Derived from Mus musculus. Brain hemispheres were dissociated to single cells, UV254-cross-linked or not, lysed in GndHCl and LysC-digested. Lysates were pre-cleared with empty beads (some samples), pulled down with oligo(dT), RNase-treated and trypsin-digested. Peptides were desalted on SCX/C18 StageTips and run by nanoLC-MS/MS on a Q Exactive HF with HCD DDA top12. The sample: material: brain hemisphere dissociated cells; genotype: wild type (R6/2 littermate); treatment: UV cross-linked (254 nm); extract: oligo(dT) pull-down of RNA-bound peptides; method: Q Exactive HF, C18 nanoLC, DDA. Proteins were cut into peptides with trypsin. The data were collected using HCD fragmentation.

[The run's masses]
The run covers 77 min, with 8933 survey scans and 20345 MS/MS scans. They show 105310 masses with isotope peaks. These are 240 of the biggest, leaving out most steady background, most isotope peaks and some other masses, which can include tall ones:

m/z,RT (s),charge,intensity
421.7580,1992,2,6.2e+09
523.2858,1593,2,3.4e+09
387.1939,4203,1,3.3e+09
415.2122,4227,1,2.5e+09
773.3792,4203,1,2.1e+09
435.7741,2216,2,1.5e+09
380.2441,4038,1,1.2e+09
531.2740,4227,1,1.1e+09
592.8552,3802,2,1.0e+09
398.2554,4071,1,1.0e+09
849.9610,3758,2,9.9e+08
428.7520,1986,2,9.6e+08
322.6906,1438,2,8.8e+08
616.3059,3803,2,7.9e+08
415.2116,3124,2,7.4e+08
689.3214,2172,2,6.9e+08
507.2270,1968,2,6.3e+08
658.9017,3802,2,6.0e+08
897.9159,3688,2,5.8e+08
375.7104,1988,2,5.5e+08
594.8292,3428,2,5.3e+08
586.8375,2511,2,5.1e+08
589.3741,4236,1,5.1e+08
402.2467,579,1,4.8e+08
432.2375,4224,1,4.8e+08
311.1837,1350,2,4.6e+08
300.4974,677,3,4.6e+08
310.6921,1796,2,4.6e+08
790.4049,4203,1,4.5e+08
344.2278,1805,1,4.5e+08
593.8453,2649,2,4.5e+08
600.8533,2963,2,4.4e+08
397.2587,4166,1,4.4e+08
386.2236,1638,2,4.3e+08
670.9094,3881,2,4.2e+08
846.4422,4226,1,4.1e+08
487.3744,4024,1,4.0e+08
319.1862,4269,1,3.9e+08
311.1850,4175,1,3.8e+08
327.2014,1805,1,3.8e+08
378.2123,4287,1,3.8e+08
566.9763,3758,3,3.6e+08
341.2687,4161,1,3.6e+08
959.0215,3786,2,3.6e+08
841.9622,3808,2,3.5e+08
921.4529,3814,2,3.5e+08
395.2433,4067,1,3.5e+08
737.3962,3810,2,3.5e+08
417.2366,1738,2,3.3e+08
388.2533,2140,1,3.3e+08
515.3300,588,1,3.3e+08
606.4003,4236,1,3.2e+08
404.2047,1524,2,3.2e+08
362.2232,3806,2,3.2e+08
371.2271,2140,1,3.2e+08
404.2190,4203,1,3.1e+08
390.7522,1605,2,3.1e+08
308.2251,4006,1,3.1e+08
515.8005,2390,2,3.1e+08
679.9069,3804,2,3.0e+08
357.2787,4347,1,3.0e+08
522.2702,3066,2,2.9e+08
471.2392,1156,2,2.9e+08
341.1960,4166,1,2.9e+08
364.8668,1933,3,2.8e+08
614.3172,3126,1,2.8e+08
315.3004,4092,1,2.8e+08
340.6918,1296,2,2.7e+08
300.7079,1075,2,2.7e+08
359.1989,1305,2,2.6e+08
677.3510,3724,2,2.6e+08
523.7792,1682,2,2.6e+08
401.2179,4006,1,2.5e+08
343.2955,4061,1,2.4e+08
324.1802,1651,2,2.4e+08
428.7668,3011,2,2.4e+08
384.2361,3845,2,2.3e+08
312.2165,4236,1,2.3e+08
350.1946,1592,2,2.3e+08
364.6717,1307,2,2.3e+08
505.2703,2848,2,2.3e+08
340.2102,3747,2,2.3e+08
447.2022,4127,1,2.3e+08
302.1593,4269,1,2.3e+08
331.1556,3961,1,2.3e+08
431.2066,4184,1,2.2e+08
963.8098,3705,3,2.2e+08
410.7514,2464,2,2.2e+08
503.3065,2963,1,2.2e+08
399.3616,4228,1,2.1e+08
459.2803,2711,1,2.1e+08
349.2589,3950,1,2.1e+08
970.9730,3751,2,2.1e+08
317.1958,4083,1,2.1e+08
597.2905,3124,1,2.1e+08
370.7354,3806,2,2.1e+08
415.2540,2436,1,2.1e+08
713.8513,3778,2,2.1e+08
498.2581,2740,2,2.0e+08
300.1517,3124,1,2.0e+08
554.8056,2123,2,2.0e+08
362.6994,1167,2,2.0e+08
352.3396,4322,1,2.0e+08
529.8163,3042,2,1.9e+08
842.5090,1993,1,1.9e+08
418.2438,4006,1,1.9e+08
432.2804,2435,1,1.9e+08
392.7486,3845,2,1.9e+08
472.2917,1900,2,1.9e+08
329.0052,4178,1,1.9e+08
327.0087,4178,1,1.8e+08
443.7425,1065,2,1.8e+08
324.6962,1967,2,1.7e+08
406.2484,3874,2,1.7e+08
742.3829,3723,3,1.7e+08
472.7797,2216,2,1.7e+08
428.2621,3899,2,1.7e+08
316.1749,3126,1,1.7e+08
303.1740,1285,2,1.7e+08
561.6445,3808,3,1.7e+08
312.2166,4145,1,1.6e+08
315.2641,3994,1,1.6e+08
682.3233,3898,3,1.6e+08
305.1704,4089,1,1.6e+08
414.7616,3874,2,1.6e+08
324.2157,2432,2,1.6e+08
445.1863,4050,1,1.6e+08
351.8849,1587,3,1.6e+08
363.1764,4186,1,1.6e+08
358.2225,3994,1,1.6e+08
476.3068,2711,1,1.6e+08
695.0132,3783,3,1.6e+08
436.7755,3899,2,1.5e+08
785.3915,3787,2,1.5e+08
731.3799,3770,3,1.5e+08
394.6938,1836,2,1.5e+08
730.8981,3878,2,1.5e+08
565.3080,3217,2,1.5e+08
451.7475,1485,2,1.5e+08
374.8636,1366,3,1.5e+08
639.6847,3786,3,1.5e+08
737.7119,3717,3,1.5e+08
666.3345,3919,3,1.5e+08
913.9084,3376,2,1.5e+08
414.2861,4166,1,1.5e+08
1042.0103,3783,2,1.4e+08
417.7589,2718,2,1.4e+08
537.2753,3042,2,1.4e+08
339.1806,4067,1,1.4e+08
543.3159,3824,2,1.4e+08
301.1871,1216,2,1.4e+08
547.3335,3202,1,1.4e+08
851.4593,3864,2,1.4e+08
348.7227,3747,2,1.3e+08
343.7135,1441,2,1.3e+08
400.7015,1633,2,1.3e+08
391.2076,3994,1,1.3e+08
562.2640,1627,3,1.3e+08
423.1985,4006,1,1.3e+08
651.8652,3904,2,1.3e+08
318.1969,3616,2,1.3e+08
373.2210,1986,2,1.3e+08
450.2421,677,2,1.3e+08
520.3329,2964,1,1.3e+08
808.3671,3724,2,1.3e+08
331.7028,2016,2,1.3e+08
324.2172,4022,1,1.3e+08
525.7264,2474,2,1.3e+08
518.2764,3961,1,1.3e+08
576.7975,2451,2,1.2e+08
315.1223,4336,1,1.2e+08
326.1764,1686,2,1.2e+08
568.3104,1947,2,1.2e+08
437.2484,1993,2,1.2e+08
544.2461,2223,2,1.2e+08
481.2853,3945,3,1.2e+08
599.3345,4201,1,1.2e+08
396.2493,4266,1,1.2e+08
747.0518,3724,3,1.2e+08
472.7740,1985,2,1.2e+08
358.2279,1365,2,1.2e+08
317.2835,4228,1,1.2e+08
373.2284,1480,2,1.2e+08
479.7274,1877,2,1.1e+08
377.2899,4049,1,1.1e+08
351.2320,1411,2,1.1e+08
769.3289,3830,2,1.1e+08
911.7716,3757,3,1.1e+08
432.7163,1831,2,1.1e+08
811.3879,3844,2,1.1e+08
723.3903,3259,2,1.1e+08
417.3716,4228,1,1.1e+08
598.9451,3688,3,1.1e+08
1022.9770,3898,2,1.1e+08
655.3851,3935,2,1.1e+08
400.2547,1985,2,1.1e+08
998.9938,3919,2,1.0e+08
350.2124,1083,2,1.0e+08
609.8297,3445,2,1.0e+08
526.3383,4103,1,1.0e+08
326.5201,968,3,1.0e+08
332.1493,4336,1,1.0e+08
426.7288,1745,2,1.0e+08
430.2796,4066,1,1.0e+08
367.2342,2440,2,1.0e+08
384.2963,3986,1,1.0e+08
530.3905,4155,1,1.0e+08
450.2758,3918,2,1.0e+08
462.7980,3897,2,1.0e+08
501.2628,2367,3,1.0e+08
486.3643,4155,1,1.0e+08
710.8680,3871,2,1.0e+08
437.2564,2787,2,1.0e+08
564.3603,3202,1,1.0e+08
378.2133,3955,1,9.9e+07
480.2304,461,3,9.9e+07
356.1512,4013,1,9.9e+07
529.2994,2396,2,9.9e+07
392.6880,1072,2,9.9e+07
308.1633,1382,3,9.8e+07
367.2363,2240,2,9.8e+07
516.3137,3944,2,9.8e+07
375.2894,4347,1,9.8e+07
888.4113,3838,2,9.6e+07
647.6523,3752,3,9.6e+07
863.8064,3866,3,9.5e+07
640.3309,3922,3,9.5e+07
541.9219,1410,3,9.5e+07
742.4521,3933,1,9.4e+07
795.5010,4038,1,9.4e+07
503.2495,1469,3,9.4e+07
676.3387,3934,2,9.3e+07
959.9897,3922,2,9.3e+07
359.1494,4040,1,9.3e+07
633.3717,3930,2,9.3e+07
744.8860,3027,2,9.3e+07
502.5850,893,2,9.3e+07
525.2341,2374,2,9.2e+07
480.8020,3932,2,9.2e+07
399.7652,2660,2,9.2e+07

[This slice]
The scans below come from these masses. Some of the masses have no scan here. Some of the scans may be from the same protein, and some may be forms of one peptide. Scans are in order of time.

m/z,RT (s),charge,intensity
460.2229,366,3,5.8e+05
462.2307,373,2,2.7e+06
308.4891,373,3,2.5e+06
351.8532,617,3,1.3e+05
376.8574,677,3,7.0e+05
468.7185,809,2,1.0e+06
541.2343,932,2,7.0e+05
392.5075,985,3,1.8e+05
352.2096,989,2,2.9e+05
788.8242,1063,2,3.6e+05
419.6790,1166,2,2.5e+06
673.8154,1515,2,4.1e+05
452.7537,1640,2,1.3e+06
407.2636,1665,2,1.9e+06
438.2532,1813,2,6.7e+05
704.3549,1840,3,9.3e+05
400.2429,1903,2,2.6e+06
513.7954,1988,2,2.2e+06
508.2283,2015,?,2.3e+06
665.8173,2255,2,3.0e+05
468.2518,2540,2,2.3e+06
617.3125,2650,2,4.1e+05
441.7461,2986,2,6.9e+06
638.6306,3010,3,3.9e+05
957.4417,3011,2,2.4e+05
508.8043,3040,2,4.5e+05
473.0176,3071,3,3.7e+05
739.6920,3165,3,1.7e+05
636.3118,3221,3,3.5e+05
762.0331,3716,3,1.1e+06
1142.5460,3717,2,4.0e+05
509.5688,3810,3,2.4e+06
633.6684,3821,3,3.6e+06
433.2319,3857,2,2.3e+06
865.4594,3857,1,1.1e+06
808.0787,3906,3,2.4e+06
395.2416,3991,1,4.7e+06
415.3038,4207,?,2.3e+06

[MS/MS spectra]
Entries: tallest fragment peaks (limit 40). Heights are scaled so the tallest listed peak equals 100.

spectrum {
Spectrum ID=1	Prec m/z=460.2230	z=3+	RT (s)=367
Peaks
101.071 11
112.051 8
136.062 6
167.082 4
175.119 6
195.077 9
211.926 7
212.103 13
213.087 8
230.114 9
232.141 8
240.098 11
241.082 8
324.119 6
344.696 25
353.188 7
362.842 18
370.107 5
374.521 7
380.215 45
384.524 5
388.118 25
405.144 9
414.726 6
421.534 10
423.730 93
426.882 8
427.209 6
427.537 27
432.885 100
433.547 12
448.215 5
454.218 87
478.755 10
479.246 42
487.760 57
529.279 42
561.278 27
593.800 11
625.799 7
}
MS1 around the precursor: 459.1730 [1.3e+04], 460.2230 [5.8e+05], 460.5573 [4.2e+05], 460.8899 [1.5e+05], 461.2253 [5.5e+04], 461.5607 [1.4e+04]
Leading candidate: QEM[+15.9949]QSAGSQR[+28.0313]GR
Match confidence: high
Could also be: none found
From: Heterogeneous nuclear ribonucleoprotein A3 (Hnrnpa3, Q8BG05)
Marked peaks: 423.730 = y8++, 454.218 = prec-H2O+++, 487.760 = y9++, 380.215 = y7++, 529.279 = y10-CH4SO++, 479.246 = y9-NH3++, 561.278 = y10++, 388.118 = b3-NH3, 344.696 = y6++, 593.800 = y11-CH4SO++, 101.071 = a1, 240.098 = b2-H2O, 478.755 = y9-H2O++, 405.144 = b3, 230.114 = a2, 232.141 = y2, 241.082 = b2-NH3, 374.521 = y10+++, 625.799 = y11++, 175.119 = y1, 414.726 = y8-H2O++

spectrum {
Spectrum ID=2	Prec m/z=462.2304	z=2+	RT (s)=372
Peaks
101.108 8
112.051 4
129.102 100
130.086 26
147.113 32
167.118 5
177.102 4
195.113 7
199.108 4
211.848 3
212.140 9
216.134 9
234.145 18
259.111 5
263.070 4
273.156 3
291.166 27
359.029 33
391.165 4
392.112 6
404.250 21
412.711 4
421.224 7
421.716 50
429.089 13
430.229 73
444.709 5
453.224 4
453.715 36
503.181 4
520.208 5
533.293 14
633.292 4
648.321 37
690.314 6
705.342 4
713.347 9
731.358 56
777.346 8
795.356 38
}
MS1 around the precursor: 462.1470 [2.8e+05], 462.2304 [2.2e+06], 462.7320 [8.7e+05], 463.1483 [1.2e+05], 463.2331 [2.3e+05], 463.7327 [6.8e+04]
Leading candidate: KM[+15.9949]DELGSK
Match confidence: very high
Could also be: none found
From: Claudin-11 (Cldn11, Q60771)
Marked peaks: 129.102 = y1-H2O, 430.229 = prec-CH4SO++, 731.358 = y7-CH4SO, 795.356 = y7, 648.321 = y6, 453.715 = prec-NH3++, 147.113 = y1, 291.166 = y3, 130.086 = y1-NH3, 404.250 = y4, 234.145 = y2, 533.293 = y5, 212.140 = b2-CH4SO, 216.134 = y2-H2O, 713.347 = b7-CH4SO, 777.346 = b7, 101.108 = a1, 392.112 = internal M[+15.9949]DE, 690.314 = b6, 520.208 = b4, 259.111 = b2-NH3, 453.224 = prec-H2O++, 263.070 = internal M[+15.9949]D, 633.292 = b5, 391.165 = b3, 503.181 = b4-NH3, 273.156 = y3-H2O

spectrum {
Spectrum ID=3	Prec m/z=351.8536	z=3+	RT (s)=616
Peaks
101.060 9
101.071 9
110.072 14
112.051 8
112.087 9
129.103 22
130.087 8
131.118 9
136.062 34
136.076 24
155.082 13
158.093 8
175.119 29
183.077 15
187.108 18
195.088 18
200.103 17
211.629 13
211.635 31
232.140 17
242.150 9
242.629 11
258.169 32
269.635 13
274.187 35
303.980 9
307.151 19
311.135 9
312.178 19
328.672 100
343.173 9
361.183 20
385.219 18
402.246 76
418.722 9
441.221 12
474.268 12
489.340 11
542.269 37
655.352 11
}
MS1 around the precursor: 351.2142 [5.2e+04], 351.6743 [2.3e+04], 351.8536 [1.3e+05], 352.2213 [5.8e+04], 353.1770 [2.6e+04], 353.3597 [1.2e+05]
Leading candidate: AQQAITEHR
Match confidence: very high
Could also be: none found
From: Small ribosomal subunit protein mS26 (Mrps26, Q80ZS3)
Marked peaks: 542.269 = y4, 175.119 = y1, 312.178 = y2, 200.103 = b2, 183.077 = b2-NH3, 110.072 = Imm-H, 441.221 = y3, 655.352 = y5, 418.722 = y7-H2O++, 112.087 = Imm-R-NH3, 311.135 = b3-NH3, 101.071 = Imm-Q, 158.093 = y1-NH3

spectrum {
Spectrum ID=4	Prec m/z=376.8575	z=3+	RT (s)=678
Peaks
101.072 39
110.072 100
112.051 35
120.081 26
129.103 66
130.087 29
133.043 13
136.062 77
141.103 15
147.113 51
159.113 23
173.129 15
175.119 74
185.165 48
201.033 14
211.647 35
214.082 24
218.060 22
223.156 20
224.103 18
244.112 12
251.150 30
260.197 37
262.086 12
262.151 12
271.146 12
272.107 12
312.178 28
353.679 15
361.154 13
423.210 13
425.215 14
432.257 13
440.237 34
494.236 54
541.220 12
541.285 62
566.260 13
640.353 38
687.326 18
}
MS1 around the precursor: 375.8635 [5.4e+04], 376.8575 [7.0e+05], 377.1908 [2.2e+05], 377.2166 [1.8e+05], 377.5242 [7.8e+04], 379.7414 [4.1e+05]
Leading candidate: M[+15.9949]NVQVTQHR
Match confidence: very high
Could also be: none found
From: Zinc finger protein 638 (Znf638, Q61464)
Marked peaks: 110.072 = Imm-H, 175.119 = y1, 541.285 = y4, 101.072 = Imm-Q, 640.353 = y5, 440.237 = y3, 312.178 = y2, 425.215 = b4-CH4SO, 423.210 = y3-NH3, 361.154 = b3, 262.086 = b2, 271.146 = y4++

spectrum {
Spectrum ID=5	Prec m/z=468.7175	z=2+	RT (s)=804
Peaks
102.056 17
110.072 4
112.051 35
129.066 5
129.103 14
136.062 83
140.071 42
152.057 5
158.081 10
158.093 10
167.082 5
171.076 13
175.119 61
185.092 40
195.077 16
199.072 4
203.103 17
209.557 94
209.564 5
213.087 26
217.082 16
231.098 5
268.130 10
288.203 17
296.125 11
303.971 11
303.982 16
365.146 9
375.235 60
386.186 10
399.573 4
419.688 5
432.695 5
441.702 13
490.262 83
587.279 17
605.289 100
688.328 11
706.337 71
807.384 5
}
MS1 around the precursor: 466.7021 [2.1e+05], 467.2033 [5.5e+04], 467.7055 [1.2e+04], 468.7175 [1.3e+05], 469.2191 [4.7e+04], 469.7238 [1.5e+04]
Leading candidate: ETTDDSLR
Match confidence: very high
Could also be: none found
From: Heterogeneous nuclear ribonucleoprotein A3 (Hnrnpa3, Q8BG05)
Marked peaks: 605.289 = y5, 490.262 = y4, 706.337 = y6, 175.119 = y1, 375.235 = y3, 213.087 = b2-H2O, 102.056 = a1, 203.103 = a2, 587.279 = y5-H2O, 288.203 = y2, 217.082 = internal TD, 688.328 = y6-H2O, 158.093 = y1-NH3, 231.098 = b2, 807.384 = y7, 199.072 = internal TD-H2O

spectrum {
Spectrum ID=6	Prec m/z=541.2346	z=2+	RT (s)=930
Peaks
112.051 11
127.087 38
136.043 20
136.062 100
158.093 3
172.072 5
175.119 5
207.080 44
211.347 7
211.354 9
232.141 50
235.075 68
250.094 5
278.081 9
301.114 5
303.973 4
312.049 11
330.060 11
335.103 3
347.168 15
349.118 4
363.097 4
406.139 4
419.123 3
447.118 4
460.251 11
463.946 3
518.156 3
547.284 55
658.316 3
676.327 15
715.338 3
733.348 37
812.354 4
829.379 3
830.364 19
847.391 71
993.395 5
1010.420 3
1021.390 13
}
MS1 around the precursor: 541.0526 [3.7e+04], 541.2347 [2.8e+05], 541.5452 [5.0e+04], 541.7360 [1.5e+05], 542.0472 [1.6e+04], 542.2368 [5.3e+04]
Leading candidate: AM[+31.9898]NGESLDGR
Match confidence: high
Could also be: none found
From: RNA-binding protein 3 (Rbm3, O89086)
Marked peaks: 847.391 = y8, 235.075 = b2, 547.284 = y5, 232.141 = y2, 207.080 = a2, 733.348 = y7, 830.364 = y8-NH3, 347.168 = y3, 676.327 = y6, 460.251 = y4, 278.081 = internal M[+31.9898]N, 175.119 = y1, 993.395 = y9-NH3, 172.072 = internal NG, 301.114 = internal NGE, 349.118 = b3, 406.139 = b4, 335.103 = internal M[+31.9898]NG, 158.093 = y1-NH3, 829.379 = y8-H2O, 1010.420 = y9, 518.156 = b5-NH3, 715.338 = y7-H2O, 658.316 = y6-H2O

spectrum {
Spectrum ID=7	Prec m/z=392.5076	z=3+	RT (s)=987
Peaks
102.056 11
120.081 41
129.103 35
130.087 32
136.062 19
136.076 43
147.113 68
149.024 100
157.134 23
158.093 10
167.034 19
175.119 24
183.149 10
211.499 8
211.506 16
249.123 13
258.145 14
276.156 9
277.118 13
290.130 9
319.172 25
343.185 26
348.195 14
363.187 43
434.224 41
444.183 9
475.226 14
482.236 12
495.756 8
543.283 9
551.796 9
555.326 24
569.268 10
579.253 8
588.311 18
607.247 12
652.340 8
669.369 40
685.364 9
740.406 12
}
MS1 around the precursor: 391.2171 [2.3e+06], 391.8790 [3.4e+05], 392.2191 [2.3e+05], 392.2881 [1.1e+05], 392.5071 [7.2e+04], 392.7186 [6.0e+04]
Leading candidate: DRDGYSYGSR
Match confidence: high
Could also be: none found
From: Serine/arginine-rich splicing factor 6 (Srsf6, Q3TWW8)
Marked peaks: 136.076 = Imm-Y, 319.172 = y3, 175.119 = y1, 607.247 = b5, 482.236 = y4, 158.093 = y1-NH3, 569.268 = y5, 444.183 = b4, 579.253 = a5

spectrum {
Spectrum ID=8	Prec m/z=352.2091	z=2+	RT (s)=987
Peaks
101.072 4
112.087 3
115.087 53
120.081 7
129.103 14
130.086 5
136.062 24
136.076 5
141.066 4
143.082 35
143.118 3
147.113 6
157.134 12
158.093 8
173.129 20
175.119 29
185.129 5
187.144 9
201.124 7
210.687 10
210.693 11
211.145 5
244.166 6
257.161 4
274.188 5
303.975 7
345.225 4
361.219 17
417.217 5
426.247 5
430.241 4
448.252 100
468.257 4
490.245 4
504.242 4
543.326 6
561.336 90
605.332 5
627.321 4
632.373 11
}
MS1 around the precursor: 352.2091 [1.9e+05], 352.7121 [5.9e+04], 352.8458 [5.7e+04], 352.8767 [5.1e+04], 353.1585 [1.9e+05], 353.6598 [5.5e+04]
Leading candidate: AALSSVR
Match confidence: very high
Could also be: none found
From: Zinc finger CCCH domain-containing protein 11A (Zc3h11a, Q6NZF1)
Marked peaks: 448.252 = y4, 561.336 = y5, 115.087 = a2, 143.082 = b2, 175.119 = y1, 173.129 = internal LS-CO, 361.219 = y3, 157.134 = internal AL-CO, 632.373 = y6, 158.093 = y1-NH3, 201.124 = internal LS, 543.326 = y5-H2O, 185.129 = internal AL, 274.188 = y2, 257.161 = y2-NH3, 430.241 = y4-H2O, 112.087 = Imm-R-NH3

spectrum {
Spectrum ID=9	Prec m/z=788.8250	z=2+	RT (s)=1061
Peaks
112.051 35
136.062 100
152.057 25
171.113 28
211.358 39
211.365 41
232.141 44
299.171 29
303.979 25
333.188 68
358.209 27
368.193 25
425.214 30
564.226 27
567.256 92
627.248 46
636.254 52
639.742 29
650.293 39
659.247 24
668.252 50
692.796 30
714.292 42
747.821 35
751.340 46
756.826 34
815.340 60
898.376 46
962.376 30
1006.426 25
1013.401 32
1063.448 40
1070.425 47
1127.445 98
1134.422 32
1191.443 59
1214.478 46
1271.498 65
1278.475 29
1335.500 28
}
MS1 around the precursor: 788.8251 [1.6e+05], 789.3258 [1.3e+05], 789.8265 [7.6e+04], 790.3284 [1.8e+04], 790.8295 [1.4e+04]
Leading candidate: AGLGSGGDM[+31.9898]TMSM[+15.9949]TGR
Match confidence: low
Could also be: AGLGSGGDMTM[+31.9898]SM[+15.9949]TGR - very low; AGLGSGGDM[+31.9898]TM[+15.9949]SMTGR - very low
Localization is not certain.
From: Coiled-coil domain-containing protein 9 (Ccdc9, Q8VC31)
Marked peaks (first sequence): 1127.445 = y11-CH4SO, 567.256 = y5, 333.188 = y3, 1271.498 = y13-CH4SO, 1191.443 = y11, 636.254 = y13-CH4SO++, 668.252 = y13++, 1070.425 = y10-CH4SO, 898.376 = y8-CH4SO, 1214.478 = y12-CH4SO, 232.141 = y2, 756.826 = prec-CH4SO++, 1134.422 = y10, 1013.401 = y9-CH4SO, 962.376 = y8, 425.214 = b6-H2O, 1278.475 = y12, 639.742 = y12++, 299.171 = b4, 1335.500 = y13, 368.193 = b5-H2O, 659.247 = y13-H2O++

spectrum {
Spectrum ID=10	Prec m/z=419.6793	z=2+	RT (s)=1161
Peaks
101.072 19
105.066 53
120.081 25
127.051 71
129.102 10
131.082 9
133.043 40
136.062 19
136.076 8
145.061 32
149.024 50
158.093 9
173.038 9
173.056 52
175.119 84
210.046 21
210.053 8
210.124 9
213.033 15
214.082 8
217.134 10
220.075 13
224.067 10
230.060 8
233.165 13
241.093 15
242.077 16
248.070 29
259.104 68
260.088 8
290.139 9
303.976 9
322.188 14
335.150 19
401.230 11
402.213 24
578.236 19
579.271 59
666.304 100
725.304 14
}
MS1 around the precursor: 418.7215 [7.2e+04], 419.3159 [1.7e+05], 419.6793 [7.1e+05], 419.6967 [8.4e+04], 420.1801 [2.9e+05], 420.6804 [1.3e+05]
Leading candidate: GDSC[+57.0215]PFR
Match confidence: high
Could also be: none found
From: Zinc finger CCCH domain-containing protein 11A (Zc3h11a, Q6NZF1)
Marked peaks: 666.304 = y5, 175.119 = y1, 579.271 = y4, 173.056 = b2, 133.043 = Imm-C(cam), 145.061 = a2, 248.070 = internal SC[+57.0215], 120.081 = Imm-F, 402.213 = y3-NH3, 242.077 = b3-H2O, 322.188 = y2, 220.075 = internal SC[+57.0215]-CO, 401.230 = y3-H2O, 290.139 = y4++, 158.093 = y1-NH3, 260.088 = b3, 230.060 = internal SC[+57.0215]-H2O

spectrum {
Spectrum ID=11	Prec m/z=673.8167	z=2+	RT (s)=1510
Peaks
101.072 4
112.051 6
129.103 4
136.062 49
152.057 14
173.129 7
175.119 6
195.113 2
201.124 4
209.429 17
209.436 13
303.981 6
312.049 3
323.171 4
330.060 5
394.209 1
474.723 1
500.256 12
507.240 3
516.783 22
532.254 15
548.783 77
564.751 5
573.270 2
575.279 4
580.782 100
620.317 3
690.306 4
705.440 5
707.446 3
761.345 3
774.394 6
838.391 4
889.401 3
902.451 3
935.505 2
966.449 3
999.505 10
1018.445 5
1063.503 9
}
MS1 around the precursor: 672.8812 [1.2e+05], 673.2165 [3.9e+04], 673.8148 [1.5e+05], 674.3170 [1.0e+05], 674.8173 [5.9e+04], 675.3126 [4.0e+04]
Leading candidate: ADPPQAM[+31.9898]NALMR
Match confidence: very low
Could also be: ADPPQAMNALM[+31.9898]R - very low
Localization is not certain.
From: Interleukin enhancer-binding factor 3 (Ilf3, Q9Z1X4), if the peptide is right
Marked peaks (first sequence): 580.782 = y10++, 532.254 = y9++, 1063.503 = y9, 175.119 = y1, 838.391 = y7, 101.072 = Imm-Q, 323.171 = internal PPQ, 966.449 = y8, 394.209 = internal PPQA

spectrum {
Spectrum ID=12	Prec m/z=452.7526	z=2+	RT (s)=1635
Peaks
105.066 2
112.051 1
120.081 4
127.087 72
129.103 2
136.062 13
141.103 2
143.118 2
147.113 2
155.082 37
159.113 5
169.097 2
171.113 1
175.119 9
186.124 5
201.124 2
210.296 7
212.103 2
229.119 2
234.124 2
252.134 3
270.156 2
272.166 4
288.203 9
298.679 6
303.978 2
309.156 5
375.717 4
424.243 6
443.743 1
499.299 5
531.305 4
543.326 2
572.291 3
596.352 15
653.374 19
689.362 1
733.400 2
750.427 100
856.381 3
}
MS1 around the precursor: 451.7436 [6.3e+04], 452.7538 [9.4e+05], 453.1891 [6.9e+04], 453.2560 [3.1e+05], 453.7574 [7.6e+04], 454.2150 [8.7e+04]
Leading candidate: GPPGPPGGLR
Match confidence: very high
Could also be: none found
From: Contactin-1 (Cntn1, P12960)
Marked peaks: 750.427 = y8, 127.087 = a2, 155.082 = b2, 653.374 = y7, 596.352 = y6, 288.203 = y2, 175.119 = y1, 424.243 = y9++, 298.679 = y6++, 499.299 = y5, 309.156 = b4, 375.717 = y8++, 252.134 = b3, 234.124 = b3-H2O, 143.118 = internal GL-CO, 733.400 = y8-NH3, 212.103 = internal PGG, 171.113 = internal GL

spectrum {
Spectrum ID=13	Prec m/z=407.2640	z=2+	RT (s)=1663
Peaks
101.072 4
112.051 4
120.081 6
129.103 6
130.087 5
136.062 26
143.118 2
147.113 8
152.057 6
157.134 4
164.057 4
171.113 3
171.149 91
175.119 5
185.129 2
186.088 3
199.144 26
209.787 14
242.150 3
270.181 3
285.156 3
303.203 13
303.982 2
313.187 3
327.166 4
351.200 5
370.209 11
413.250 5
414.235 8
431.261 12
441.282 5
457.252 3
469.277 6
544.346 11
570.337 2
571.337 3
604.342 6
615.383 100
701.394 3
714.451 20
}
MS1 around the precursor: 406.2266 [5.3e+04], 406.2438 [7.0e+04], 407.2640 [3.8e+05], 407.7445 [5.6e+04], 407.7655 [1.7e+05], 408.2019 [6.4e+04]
Leading candidate: VVAIQGVK
Match confidence: very high
Could also be: none found
From: Fibroblast growth factor 14 (Fgf14, P70379) (or a close relative)
Marked peaks: 615.383 = y6, 171.149 = a2, 199.144 = b2, 714.451 = y7, 303.203 = y3, 431.261 = y4, 370.209 = internal AIQG, 544.346 = y5, 414.235 = y4-NH3, 147.113 = y1, 129.103 = y1-H2O, 130.087 = y1-NH3, 413.250 = y4-H2O, 157.134 = internal AI-CO, 101.072 = Imm-Q, 313.187 = internal AIQ, 171.113 = internal VA, 285.156 = internal QGV, 242.150 = internal IQ, 270.181 = b3, 186.088 = internal QG, 143.118 = internal VA-CO, 185.129 = internal AI

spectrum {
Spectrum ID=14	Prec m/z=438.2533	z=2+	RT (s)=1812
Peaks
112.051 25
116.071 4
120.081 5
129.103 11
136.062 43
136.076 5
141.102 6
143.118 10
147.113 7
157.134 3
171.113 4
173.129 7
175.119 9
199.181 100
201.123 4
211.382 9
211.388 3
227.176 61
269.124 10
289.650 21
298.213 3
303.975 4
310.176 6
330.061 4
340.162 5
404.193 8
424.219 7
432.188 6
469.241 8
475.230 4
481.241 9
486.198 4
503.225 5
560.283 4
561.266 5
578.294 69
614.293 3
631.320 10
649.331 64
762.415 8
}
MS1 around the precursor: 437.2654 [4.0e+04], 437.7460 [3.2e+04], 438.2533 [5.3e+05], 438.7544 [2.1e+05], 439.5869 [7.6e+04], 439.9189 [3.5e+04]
Leading candidate: LLAPGNYK
Match confidence: very high
Could also be: none found
From: Carboxypeptidase E (Cpe, Q00493)
Marked peaks: 199.181 = a2, 578.294 = y5, 649.331 = y6, 227.176 = b2, 289.650 = y5++, 129.103 = y1-H2O, 269.124 = internal PGN, 481.241 = y4, 762.415 = y7, 147.113 = y1, 424.219 = y3, 310.176 = y2, 432.188 = internal PGNY, 136.076 = Imm-Y, 340.162 = internal APGN, 561.266 = y5-NH3, 298.213 = b3

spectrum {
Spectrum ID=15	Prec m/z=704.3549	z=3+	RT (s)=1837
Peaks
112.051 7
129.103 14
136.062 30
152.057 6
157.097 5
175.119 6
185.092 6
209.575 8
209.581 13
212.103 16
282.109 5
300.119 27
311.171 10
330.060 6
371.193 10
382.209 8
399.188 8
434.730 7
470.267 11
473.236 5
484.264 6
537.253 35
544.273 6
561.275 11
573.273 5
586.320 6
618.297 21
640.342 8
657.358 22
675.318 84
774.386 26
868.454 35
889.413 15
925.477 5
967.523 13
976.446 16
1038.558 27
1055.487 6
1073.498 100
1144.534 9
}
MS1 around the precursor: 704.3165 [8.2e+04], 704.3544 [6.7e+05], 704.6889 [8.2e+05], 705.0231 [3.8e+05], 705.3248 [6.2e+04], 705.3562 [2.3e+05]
Leading candidate: IKTDGAAPNVAPSDVGGGGGTNR
Match confidence: very high
Could also be: none found
From: Contactin-1 (Cntn1, P12960)
Marked peaks: 1073.498 = y12, 675.318 = y8, 537.253 = y12++, 868.454 = b9, 1038.558 = b11, 300.119 = internal PSD, 774.386 = y9, 657.358 = b7, 618.297 = y7, 212.103 = internal PN, 976.446 = y11, 889.413 = y10, 129.103 = internal VG-CO, 967.523 = b10, 561.275 = y6, 311.171 = internal PNV, 1144.534 = y13, 399.188 = internal PSDV, 382.209 = internal APNV, 434.730 = b9++, 484.264 = b10++, 185.092 = internal PS, 586.320 = b6, 1055.487 = y12-H2O, 175.119 = y1, 157.097 = internal VG, 282.109 = internal PSD-H2O

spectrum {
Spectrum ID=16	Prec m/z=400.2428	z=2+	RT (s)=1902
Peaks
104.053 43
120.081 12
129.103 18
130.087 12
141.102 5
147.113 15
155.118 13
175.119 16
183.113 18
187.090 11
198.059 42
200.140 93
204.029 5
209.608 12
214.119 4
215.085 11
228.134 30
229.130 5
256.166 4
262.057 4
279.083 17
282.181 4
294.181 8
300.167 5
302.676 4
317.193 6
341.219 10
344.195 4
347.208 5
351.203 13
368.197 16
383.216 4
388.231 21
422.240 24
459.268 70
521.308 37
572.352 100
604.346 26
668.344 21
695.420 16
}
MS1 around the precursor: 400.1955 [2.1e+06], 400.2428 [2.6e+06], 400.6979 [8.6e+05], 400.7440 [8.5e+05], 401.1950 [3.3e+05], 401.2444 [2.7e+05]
Leading candidate: NLLAAAAR
Match confidence: very high
Could also be: none found
From: Talin-2 (Tln2, Q71LX4)
Marked peaks: 572.352 = y6, 200.140 = a2, 459.268 = y5, 228.134 = b2, 388.231 = y4, 175.119 = y1, 341.219 = b3, 317.193 = y3, 229.130 = y2-NH3, 300.167 = y3-NH3, 256.166 = internal LAA, 214.119 = internal AAA
Apparently also in the isolation window: MM[+15.9949]VAGFK [z=2] - 147.113 = y1, 279.083 = b2, 294.181 = y2, 351.203 = y3, 422.240 = y4, 521.308 = y5, 668.344 = y6

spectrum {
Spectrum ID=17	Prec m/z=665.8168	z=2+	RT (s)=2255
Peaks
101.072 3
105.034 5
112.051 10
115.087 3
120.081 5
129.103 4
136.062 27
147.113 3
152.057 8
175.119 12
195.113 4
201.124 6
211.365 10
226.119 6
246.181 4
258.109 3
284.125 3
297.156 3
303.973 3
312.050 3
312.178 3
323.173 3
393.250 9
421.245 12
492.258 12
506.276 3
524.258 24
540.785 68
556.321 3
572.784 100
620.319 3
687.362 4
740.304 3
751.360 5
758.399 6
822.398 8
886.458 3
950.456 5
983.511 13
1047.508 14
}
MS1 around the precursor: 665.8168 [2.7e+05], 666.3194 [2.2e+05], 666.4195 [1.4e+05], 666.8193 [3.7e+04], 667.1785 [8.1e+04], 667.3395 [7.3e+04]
Leading candidate: ADPPQAMNALM[+15.9949]R
Match confidence: very high
Could also be: none found
From: Interleukin enhancer-binding factor 3 (Ilf3, Q9Z1X4)
Marked peaks: 572.784 = y10++, 540.785 = y10-CH4SO++, 524.258 = y9++, 1047.508 = y9, 983.511 = y9-CH4SO, 175.119 = y1, 492.258 = y9-CH4SO++, 822.398 = y7, 226.119 = internal PQ, 758.399 = y7-CH4SO, 751.360 = y6, 950.456 = y8, 687.362 = y6-CH4SO, 195.113 = internal PP, 886.458 = y8-CH4SO, 556.321 = y5-CH4SO, 323.173 = internal PPQ, 620.319 = y5, 297.156 = internal PQA, 284.125 = b3, 101.072 = Imm-Q, 506.276 = y4

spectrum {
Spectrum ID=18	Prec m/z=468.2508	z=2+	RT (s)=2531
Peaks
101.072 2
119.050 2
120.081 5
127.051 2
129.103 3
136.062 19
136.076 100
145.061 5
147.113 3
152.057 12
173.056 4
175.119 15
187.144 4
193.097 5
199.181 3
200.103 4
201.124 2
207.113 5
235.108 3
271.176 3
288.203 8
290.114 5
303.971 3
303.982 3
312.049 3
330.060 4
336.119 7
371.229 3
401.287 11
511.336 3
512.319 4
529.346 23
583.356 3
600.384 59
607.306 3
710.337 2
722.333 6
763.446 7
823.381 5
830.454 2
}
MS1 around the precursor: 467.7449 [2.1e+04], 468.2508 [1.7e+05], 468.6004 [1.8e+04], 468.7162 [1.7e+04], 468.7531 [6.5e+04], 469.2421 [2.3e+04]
Leading candidate: DGYAQILR
Match confidence: very high
Could also be: none found
From: Aconitate hydratase, mitochondrial (Aco2, Q99KI0)
Marked peaks: 136.076 = Imm-Y, 600.384 = y5, 529.346 = y4, 175.119 = y1, 401.287 = y3, 288.203 = y2, 336.119 = b3, 763.446 = y6, 207.113 = internal YA-CO, 145.061 = a2, 512.319 = y4-NH3, 173.056 = b2, 200.103 = internal AQ, 583.356 = y5-NH3, 235.108 = internal YA, 511.336 = y4-H2O, 271.176 = y2-NH3, 101.072 = Imm-Q

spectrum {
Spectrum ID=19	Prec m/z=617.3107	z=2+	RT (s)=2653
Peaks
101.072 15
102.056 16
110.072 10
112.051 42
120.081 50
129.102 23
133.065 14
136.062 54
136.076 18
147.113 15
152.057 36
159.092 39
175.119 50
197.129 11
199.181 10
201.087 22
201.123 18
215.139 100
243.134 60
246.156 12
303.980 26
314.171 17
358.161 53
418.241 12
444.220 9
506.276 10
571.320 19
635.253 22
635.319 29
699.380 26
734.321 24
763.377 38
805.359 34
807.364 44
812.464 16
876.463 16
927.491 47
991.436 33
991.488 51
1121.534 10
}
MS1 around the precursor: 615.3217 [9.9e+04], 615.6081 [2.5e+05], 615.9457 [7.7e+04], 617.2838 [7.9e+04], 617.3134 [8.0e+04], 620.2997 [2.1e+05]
Leading candidate: LEDLQEM[+15.9949]LAR
Match confidence: very high
Could also be: none found
From: Kalirin (Kalrn, A2CG49)
Marked peaks: 215.139 = a2, 243.134 = b2, 358.161 = b3, 991.488 = y8, 175.119 = y1, 927.491 = y8-CH4SO, 763.377 = y6, 635.319 = y5, 699.380 = y6-CH4SO, 571.320 = y5-CH4SO, 812.464 = y7-CH4SO, 876.463 = y7, 102.056 = Imm-E, 101.072 = Imm-Q, 246.156 = y2, 506.276 = y4

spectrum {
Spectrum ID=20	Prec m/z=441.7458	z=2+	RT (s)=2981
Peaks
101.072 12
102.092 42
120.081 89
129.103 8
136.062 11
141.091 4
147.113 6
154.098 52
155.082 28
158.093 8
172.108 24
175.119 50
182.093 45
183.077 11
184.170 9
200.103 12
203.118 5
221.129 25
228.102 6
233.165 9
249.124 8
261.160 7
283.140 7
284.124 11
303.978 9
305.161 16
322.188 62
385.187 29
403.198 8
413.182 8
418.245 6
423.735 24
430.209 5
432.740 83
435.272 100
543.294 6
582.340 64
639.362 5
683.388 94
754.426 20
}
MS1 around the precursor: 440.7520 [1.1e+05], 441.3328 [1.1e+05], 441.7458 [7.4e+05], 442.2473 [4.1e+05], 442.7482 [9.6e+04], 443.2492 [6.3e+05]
Leading candidate: QATFLFR
Match confidence: very high
Could also be: none found
From: UAP56-interacting factor (Fyttd1, Q91Z49)
Marked peaks: 435.272 = y3, 683.388 = y5, 120.081 = Imm-F, 432.740 = prec-H2O++, 582.340 = y4, 322.188 = y2, 175.119 = y1, 182.093 = b2-H2O, 221.129 = internal TF-CO, 172.108 = a2, 754.426 = y6, 305.161 = y2-NH3, 101.072 = a1, 200.103 = b2, 183.077 = b2-NH3, 284.124 = b3-NH3, 233.165 = internal FL-CO, 249.124 = internal TF, 158.093 = y1-NH3, 261.160 = internal FL, 283.140 = b3-H2O, 418.245 = y3-NH3, 543.294 = b5-H2O, 430.209 = b4-H2O

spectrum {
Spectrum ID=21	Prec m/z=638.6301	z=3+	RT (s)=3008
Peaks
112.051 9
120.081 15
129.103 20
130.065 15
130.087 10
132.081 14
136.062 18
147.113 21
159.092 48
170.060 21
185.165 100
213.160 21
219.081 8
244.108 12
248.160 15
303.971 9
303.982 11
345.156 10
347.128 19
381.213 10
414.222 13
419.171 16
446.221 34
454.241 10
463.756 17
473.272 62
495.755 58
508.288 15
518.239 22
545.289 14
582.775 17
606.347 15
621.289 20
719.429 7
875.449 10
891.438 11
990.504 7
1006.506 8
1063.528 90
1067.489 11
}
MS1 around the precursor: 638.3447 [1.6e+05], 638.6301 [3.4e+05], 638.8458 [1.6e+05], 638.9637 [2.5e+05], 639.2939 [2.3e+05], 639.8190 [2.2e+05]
Leading candidate: WGTLTDC[+47.9847]VVM[+15.9949]RDPQTK
Match confidence: high
Could also be: none found
From: Heterogeneous nuclear ribonucleoprotein A3 (Hnrnpa3, Q8BG05)
Marked peaks: 473.272 = y4, 495.755 = y8++, 159.092 = Imm-W, 446.221 = y7++, 518.239 = internal VM[+15.9949]RD, 147.113 = y1, 129.103 = y1-H2O, 463.756 = y8-CH4SO++, 419.171 = internal M[+15.9949]RD, 248.160 = y2, 545.289 = y9++, 414.222 = y7-CH4SO++, 244.108 = b2, 891.438 = y7, 345.156 = b3, 130.087 = y1-NH3, 990.504 = y8

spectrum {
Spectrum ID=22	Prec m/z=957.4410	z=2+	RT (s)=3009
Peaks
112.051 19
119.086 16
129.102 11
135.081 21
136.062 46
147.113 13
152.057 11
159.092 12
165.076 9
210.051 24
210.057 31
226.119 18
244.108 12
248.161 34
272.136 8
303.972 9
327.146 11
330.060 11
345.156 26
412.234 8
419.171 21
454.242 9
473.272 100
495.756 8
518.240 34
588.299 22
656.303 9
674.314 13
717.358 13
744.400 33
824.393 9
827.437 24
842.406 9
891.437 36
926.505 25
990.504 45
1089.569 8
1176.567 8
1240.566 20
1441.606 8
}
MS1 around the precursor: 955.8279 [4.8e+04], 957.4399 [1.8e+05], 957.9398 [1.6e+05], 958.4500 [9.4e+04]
The same neutral mass as scan 21, at another charge and at about the same time. The peaks in common include that scan's b2, b3, y1, y2, y4, y7, y8 and y8++.
Leading candidate: WGTLTDC[+47.9847]VVM[+15.9949]RDPQTK
Match confidence: high
Could also be: none found
From: Heterogeneous nuclear ribonucleoprotein A3 (Hnrnpa3, Q8BG05)
Marked peaks: 473.272 = y4, 990.504 = y8, 891.437 = y7, 248.161 = y2, 518.240 = internal VM[+15.9949]RD, 744.400 = y6, 345.156 = b3, 926.505 = y8-CH4SO, 827.437 = y7-CH4SO, 588.299 = y5, 419.171 = internal M[+15.9949]RD, 1240.566 = y10, 226.119 = internal PQ, 147.113 = y1, 674.314 = b6, 159.092 = Imm-W, 244.108 = b2, 327.146 = b3-H2O, 129.102 = y1-H2O, 656.303 = b6-H2O, 495.756 = y8++, 1176.567 = y10-CH4SO, 272.136 = internal RD, 1441.606 = b12, 1089.569 = y9

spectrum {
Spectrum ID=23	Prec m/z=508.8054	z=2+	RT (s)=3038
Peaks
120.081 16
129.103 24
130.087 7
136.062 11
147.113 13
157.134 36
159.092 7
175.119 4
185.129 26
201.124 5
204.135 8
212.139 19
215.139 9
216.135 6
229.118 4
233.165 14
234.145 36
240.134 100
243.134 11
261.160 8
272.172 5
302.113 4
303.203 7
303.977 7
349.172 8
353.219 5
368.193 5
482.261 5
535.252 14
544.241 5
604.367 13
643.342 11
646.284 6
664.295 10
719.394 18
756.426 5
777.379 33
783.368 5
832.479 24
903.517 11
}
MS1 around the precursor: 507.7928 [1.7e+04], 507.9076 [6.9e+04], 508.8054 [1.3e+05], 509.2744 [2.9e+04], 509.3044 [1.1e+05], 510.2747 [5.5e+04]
Leading candidate: LALDTSLVGK
Match confidence: very high
Could also be: none found
From: Selenocysteine insertion sequence-binding protein 2-like (Secisbp2l, Q6A098)
Marked peaks: 157.134 = a2, 185.129 = b2, 129.103 = y1-H2O, 832.479 = y8, 719.394 = y7, 147.113 = y1, 604.367 = y6, 903.517 = y9, 204.135 = y2, 303.203 = y3, 130.087 = y1-NH3

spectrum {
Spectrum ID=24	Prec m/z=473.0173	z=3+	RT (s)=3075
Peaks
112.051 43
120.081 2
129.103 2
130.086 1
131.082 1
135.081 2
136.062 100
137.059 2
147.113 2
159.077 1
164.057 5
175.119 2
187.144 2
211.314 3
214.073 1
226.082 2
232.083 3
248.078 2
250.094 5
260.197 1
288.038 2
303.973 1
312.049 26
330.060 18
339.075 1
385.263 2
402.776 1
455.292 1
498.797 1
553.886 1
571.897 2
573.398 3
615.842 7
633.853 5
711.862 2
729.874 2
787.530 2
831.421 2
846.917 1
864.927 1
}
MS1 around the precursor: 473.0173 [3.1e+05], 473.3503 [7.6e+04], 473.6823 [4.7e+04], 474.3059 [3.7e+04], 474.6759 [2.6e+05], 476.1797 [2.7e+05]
Leading candidate: none found

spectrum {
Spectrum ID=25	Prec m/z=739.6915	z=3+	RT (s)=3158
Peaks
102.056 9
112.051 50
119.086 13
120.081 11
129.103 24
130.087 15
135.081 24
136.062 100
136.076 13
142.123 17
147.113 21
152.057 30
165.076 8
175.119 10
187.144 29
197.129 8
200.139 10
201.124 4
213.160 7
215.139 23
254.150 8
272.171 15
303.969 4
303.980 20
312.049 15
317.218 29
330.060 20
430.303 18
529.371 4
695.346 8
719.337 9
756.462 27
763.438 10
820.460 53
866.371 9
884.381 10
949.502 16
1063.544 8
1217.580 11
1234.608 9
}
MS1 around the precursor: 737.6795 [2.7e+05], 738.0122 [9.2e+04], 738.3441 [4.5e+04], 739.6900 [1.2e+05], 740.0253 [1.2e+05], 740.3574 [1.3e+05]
Leading candidate: LTGSYNTM[+15.9949]VGNNEGSM[+15.9949]VLGLK
Match confidence: very high
Could also be: none found
From: Sorting and assembly machinery component 50 homolog (Samm50, Q8BGH2)
Marked peaks: 820.460 = y8, 187.144 = a2, 317.218 = y3, 756.462 = y8-CH4SO, 129.103 = y1-H2O, 215.139 = b2, 147.113 = y1, 430.303 = y4, 949.502 = y9, 130.087 = y1-NH3, 136.076 = Imm-Y, 1217.580 = y12-NH3, 884.381 = b8, 763.438 = y7, 719.337 = b7-H2O, 102.056 = Imm-E, 1234.608 = y12, 866.371 = b8-H2O, 1063.544 = y10, 254.150 = b3-H2O, 197.129 = b2-H2O, 213.160 = internal VL, 529.371 = y5

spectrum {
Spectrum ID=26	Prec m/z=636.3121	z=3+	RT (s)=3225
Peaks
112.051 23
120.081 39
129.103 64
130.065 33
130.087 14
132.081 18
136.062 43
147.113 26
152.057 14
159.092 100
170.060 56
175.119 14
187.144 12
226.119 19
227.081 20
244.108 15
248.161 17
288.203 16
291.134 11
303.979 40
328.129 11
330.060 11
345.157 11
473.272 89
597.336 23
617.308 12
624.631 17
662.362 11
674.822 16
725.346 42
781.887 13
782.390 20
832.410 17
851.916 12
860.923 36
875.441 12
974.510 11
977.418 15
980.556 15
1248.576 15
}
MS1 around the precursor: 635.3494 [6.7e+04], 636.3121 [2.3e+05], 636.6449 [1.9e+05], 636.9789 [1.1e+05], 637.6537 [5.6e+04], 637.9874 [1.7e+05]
Against scan 22, this peptide measures about 6.95 Da lighter. Recurring here: that scan's b2, b3, y1, y2 and y4.
Leading candidate: WGTLTDC[+57.0215]VVMRDPQTK
Match confidence: very high
Could also be: none found
From: Heterogeneous nuclear ribonucleoprotein A3 (Hnrnpa3, Q8BG05)
Marked peaks: 159.092 = Imm-W, 473.272 = y4, 129.103 = y1-H2O, 725.346 = y12++, 860.923 = y15++, 147.113 = y1, 782.390 = y13++ isotope, 226.119 = internal PQ, 248.161 = y2, 832.410 = y14++, 674.822 = y11++, 244.108 = b2, 130.087 = y1-NH3, 781.887 = y13++, 617.308 = y10++, 851.916 = y15-H2O++, 875.441 = y7, 345.157 = b3, 974.510 = y8

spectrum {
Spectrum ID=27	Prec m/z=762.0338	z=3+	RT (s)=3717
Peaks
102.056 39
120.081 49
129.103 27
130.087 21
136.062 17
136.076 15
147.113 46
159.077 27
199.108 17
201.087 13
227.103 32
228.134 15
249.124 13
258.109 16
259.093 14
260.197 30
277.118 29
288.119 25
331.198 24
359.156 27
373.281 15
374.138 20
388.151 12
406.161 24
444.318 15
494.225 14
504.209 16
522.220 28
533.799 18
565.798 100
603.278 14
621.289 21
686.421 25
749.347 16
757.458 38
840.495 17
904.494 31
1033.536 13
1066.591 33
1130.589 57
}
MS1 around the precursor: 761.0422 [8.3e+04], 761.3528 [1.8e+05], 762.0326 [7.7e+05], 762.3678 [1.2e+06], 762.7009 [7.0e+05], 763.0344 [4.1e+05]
Leading candidate: TGEAYVQFEEPEM[+15.9949]ANQALLK
Match confidence: very high
Could also be: none found
From: G-rich sequence factor 1 (Grsf1, Q8C5Q4)
Marked peaks: 565.798 = y10++, 1130.589 = y10, 120.081 = Imm-F, 147.113 = y1, 102.056 = Imm-E, 757.458 = y7, 1066.591 = y10-CH4SO, 227.103 = internal EP, 904.494 = y8, 260.197 = y2, 277.118 = internal FE, 522.220 = b5, 159.077 = b2, 359.156 = b4, 129.103 = y1-H2O, 288.119 = b3, 686.421 = y6, 406.161 = internal FEE, 130.087 = y1-NH3, 621.289 = b6, 374.138 = internal PEM[+15.9949], 533.799 = y10-CH4SO++, 840.495 = y8-CH4SO, 199.108 = internal EP-CO, 258.109 = internal GEA, 504.209 = b5-H2O, 749.347 = b7, 228.134 = internal VQ, 136.076 = Imm-Y, 444.318 = y4, 373.281 = y3, 494.225 = a5, 259.093 = internal EE, 603.278 = b6-H2O, 249.124 = internal FE-CO, 1033.536 = y9, 201.087 = internal EA, 388.151 = internal FEE-H2O

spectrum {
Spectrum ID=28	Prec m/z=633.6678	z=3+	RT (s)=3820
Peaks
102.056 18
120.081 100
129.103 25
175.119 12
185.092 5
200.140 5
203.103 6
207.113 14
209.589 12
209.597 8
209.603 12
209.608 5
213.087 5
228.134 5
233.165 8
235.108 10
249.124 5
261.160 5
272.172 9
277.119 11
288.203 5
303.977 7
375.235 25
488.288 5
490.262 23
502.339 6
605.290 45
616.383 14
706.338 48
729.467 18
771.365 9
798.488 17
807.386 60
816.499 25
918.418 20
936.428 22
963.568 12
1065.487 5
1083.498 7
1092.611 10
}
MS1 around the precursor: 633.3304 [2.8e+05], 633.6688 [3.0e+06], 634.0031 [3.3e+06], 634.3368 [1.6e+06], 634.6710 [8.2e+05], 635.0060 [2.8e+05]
Against scan 5, the neutral mass is about 962.56 Da heavier. Recurring here: scan 5's y1, y2, y3, y4, y5, y6 and y7.
Leading candidate: KLFIGGLSFETTDDSLR
Match confidence: very high
Could also be: none found
From: Heterogeneous nuclear ribonucleoprotein A3 (Hnrnpa3, Q8BG05)
Marked peaks: 120.081 = Imm-F, 807.386 = y7, 706.338 = y6, 605.290 = y5, 816.499 = b8, 375.235 = y3, 490.262 = y4, 936.428 = y8, 918.418 = y8-H2O, 729.467 = b7, 102.056 = Imm-E, 798.488 = b8-H2O, 207.113 = internal SF-CO, 616.383 = b6, 175.119 = y1, 963.568 = b9, 277.119 = internal FE, 1092.611 = b10, 235.108 = internal SF, 233.165 = internal LF-CO, 1083.498 = y9, 502.339 = b4, 203.103 = internal TT, 228.134 = internal IGG, 1065.487 = y9-H2O, 249.124 = internal FE-CO, 185.092 = internal TT-H2O, 261.160 = internal LF, 288.203 = y2

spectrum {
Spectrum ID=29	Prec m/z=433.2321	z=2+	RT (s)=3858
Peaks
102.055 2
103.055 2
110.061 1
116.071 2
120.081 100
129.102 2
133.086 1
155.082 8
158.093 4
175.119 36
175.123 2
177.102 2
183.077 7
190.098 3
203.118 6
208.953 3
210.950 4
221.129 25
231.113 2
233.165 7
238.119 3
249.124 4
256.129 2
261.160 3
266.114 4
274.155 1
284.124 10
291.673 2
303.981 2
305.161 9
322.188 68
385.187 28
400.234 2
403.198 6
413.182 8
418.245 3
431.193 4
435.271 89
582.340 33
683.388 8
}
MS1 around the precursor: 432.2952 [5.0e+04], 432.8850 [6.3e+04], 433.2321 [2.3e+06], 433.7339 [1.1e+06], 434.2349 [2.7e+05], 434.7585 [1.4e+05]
Against scan 20, this peptide measures about 17.03 Da lighter. The peaks in common include that scan's y1, y2, y3, y4 and y5. Shifted by that mass: that scan's b2 to 183.077.
Leading candidate: [-17.0265]-QATFLFR
Match confidence: very high
Could also be: none found
From: UAP56-interacting factor (Fyttd1, Q91Z49)
Marked peaks: 120.081 = Imm-F, 435.271 = y3, 322.188 = y2, 175.119 = y1, 582.340 = y4, 221.129 = internal TF-CO, 284.124 = b3, 305.161 = y2-NH3, 155.082 = a2, 683.388 = y5, 413.182 = b4-H2O, 183.077 = b2, 233.165 = internal FL-CO, 403.198 = a4, 249.124 = internal TF, 266.114 = b3-H2O, 431.193 = b4, 158.093 = y1-NH3, 418.245 = y3-NH3, 261.160 = internal FL, 256.129 = a3, 291.673 = y4++, 231.113 = internal TF-H2O

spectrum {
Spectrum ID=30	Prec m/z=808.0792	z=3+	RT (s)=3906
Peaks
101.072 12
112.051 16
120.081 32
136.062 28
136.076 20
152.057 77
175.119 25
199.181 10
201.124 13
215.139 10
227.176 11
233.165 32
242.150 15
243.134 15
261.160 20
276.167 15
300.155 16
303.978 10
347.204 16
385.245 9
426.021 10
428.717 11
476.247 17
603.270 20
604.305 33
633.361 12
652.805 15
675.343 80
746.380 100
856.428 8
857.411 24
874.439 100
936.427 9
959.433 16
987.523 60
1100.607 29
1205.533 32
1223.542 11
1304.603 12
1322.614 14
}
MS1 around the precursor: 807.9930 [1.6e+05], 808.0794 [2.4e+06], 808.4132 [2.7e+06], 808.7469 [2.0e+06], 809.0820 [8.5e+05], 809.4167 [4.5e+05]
Leading candidate: LEGLSENTDYTVLLQAAQEATR
Match confidence: very high
Could also be: none found
From: Tenascin-R (Tnr, Q8BYI9)
Marked peaks: 874.439 = y8, 746.380 = y7, 675.343 = y6, 987.523 = y9, 604.305 = y5, 1205.533 = b11-H2O, 1100.607 = y10, 175.119 = y1, 857.411 = y8-NH3, 136.076 = Imm-Y, 476.247 = y4, 959.433 = b9, 300.155 = b3, 347.204 = y3, 243.134 = b2, 242.150 = internal LQ, 276.167 = y2, 1322.614 = b12, 201.124 = internal LS, 101.072 = Imm-Q, 1304.603 = b12-H2O, 428.717 = y8-H2O++, 1223.542 = b11, 227.176 = internal LL, 199.181 = internal LL-CO, 215.139 = a2, 856.428 = y8-H2O

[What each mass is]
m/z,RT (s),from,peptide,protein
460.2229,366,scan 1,QEM[+15.9949]QSAGSQR[+28.0313]GR,Hnrnpa3
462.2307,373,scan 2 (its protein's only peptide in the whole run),KM[+15.9949]DELGSK,Cldn11 (rests on one peptide)
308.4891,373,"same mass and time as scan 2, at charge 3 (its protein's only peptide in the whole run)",KM[+15.9949]DELGSK,Cldn11 (rests on one peptide)
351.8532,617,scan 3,AQQAITEHR,Mrps26
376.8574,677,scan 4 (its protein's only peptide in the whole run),M[+15.9949]NVQVTQHR,Znf638 (rests on one peptide)
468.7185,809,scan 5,ETTDDSLR,Hnrnpa3
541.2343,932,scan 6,AM[+31.9898]NGESLDGR,Rbm3
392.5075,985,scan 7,DRDGYSYGSR,Srsf6
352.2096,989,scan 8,AALSSVR,Zc3h11a
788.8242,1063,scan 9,AGLGSGGDM[+31.9898]TMSM[+15.9949]TGR (site uncertain),Ccdc9
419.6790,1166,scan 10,GDSC[+57.0215]PFR,Zc3h11a
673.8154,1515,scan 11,ADPPQAM[+31.9898]NALMR (only a guess),"Ilf3, if the peptide is right"
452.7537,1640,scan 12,GPPGPPGGLR,Cntn1
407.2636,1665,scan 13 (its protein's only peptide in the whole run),VVAIQGVK,Fgf14 (or a close relative) (rests on one peptide)
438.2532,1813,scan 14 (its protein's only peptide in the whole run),LLAPGNYK,Cpe (rests on one peptide)
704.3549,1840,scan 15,IKTDGAAPNVAPSDVGGGGGTNR,Cntn1
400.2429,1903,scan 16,NLLAAAAR,Tln2
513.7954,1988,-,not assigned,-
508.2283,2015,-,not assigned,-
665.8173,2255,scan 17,ADPPQAMNALM[+15.9949]R,Ilf3
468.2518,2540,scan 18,DGYAQILR,Aco2
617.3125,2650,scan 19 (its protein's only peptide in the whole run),LEDLQEM[+15.9949]LAR,Kalrn (rests on one peptide)
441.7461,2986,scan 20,QATFLFR,Fyttd1
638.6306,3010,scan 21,WGTLTDC[+47.9847]VVM[+15.9949]RDPQTK,Hnrnpa3
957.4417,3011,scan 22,WGTLTDC[+47.9847]VVM[+15.9949]RDPQTK,Hnrnpa3
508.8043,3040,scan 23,LALDTSLVGK,Secisbp2l
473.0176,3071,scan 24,not assigned,-
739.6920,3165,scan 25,LTGSYNTM[+15.9949]VGNNEGSM[+15.9949]VLGLK,Samm50
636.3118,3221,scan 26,WGTLTDC[+57.0215]VVMRDPQTK,Hnrnpa3
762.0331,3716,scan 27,TGEAYVQFEEPEM[+15.9949]ANQALLK,Grsf1
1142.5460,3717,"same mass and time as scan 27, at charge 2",TGEAYVQFEEPEM[+15.9949]ANQALLK,Grsf1
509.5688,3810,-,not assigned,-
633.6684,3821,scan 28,KLFIGGLSFETTDDSLR,Hnrnpa3
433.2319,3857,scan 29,[-17.0265]-QATFLFR,Fyttd1
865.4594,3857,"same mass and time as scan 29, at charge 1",[-17.0265]-QATFLFR,Fyttd1
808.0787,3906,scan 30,LEGLSENTDYTVLLQAAQEATR,Tnr
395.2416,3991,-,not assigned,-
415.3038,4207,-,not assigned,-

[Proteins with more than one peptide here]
- Scans 1, 5, 21, 22, 26 and 28: 4 peptides of Heterogeneous nuclear ribonucleoprotein A3 (Hnrnpa3, Q8BG05). These scans cover residues 36-52, 58-73 and 205-216 of its 379 residues.
- Scans 8 and 10: 2 peptides of Zinc finger CCCH domain-containing protein 11A (Zc3h11a, Q6NZF1). These scans cover residues 19-25 and 558-564 of its 792 residues.
- Scans 12 and 15: 2 peptides of Contactin-1 (Cntn1, P12960). These scans cover residues 604-613 and 701-723 of its 1020 residues.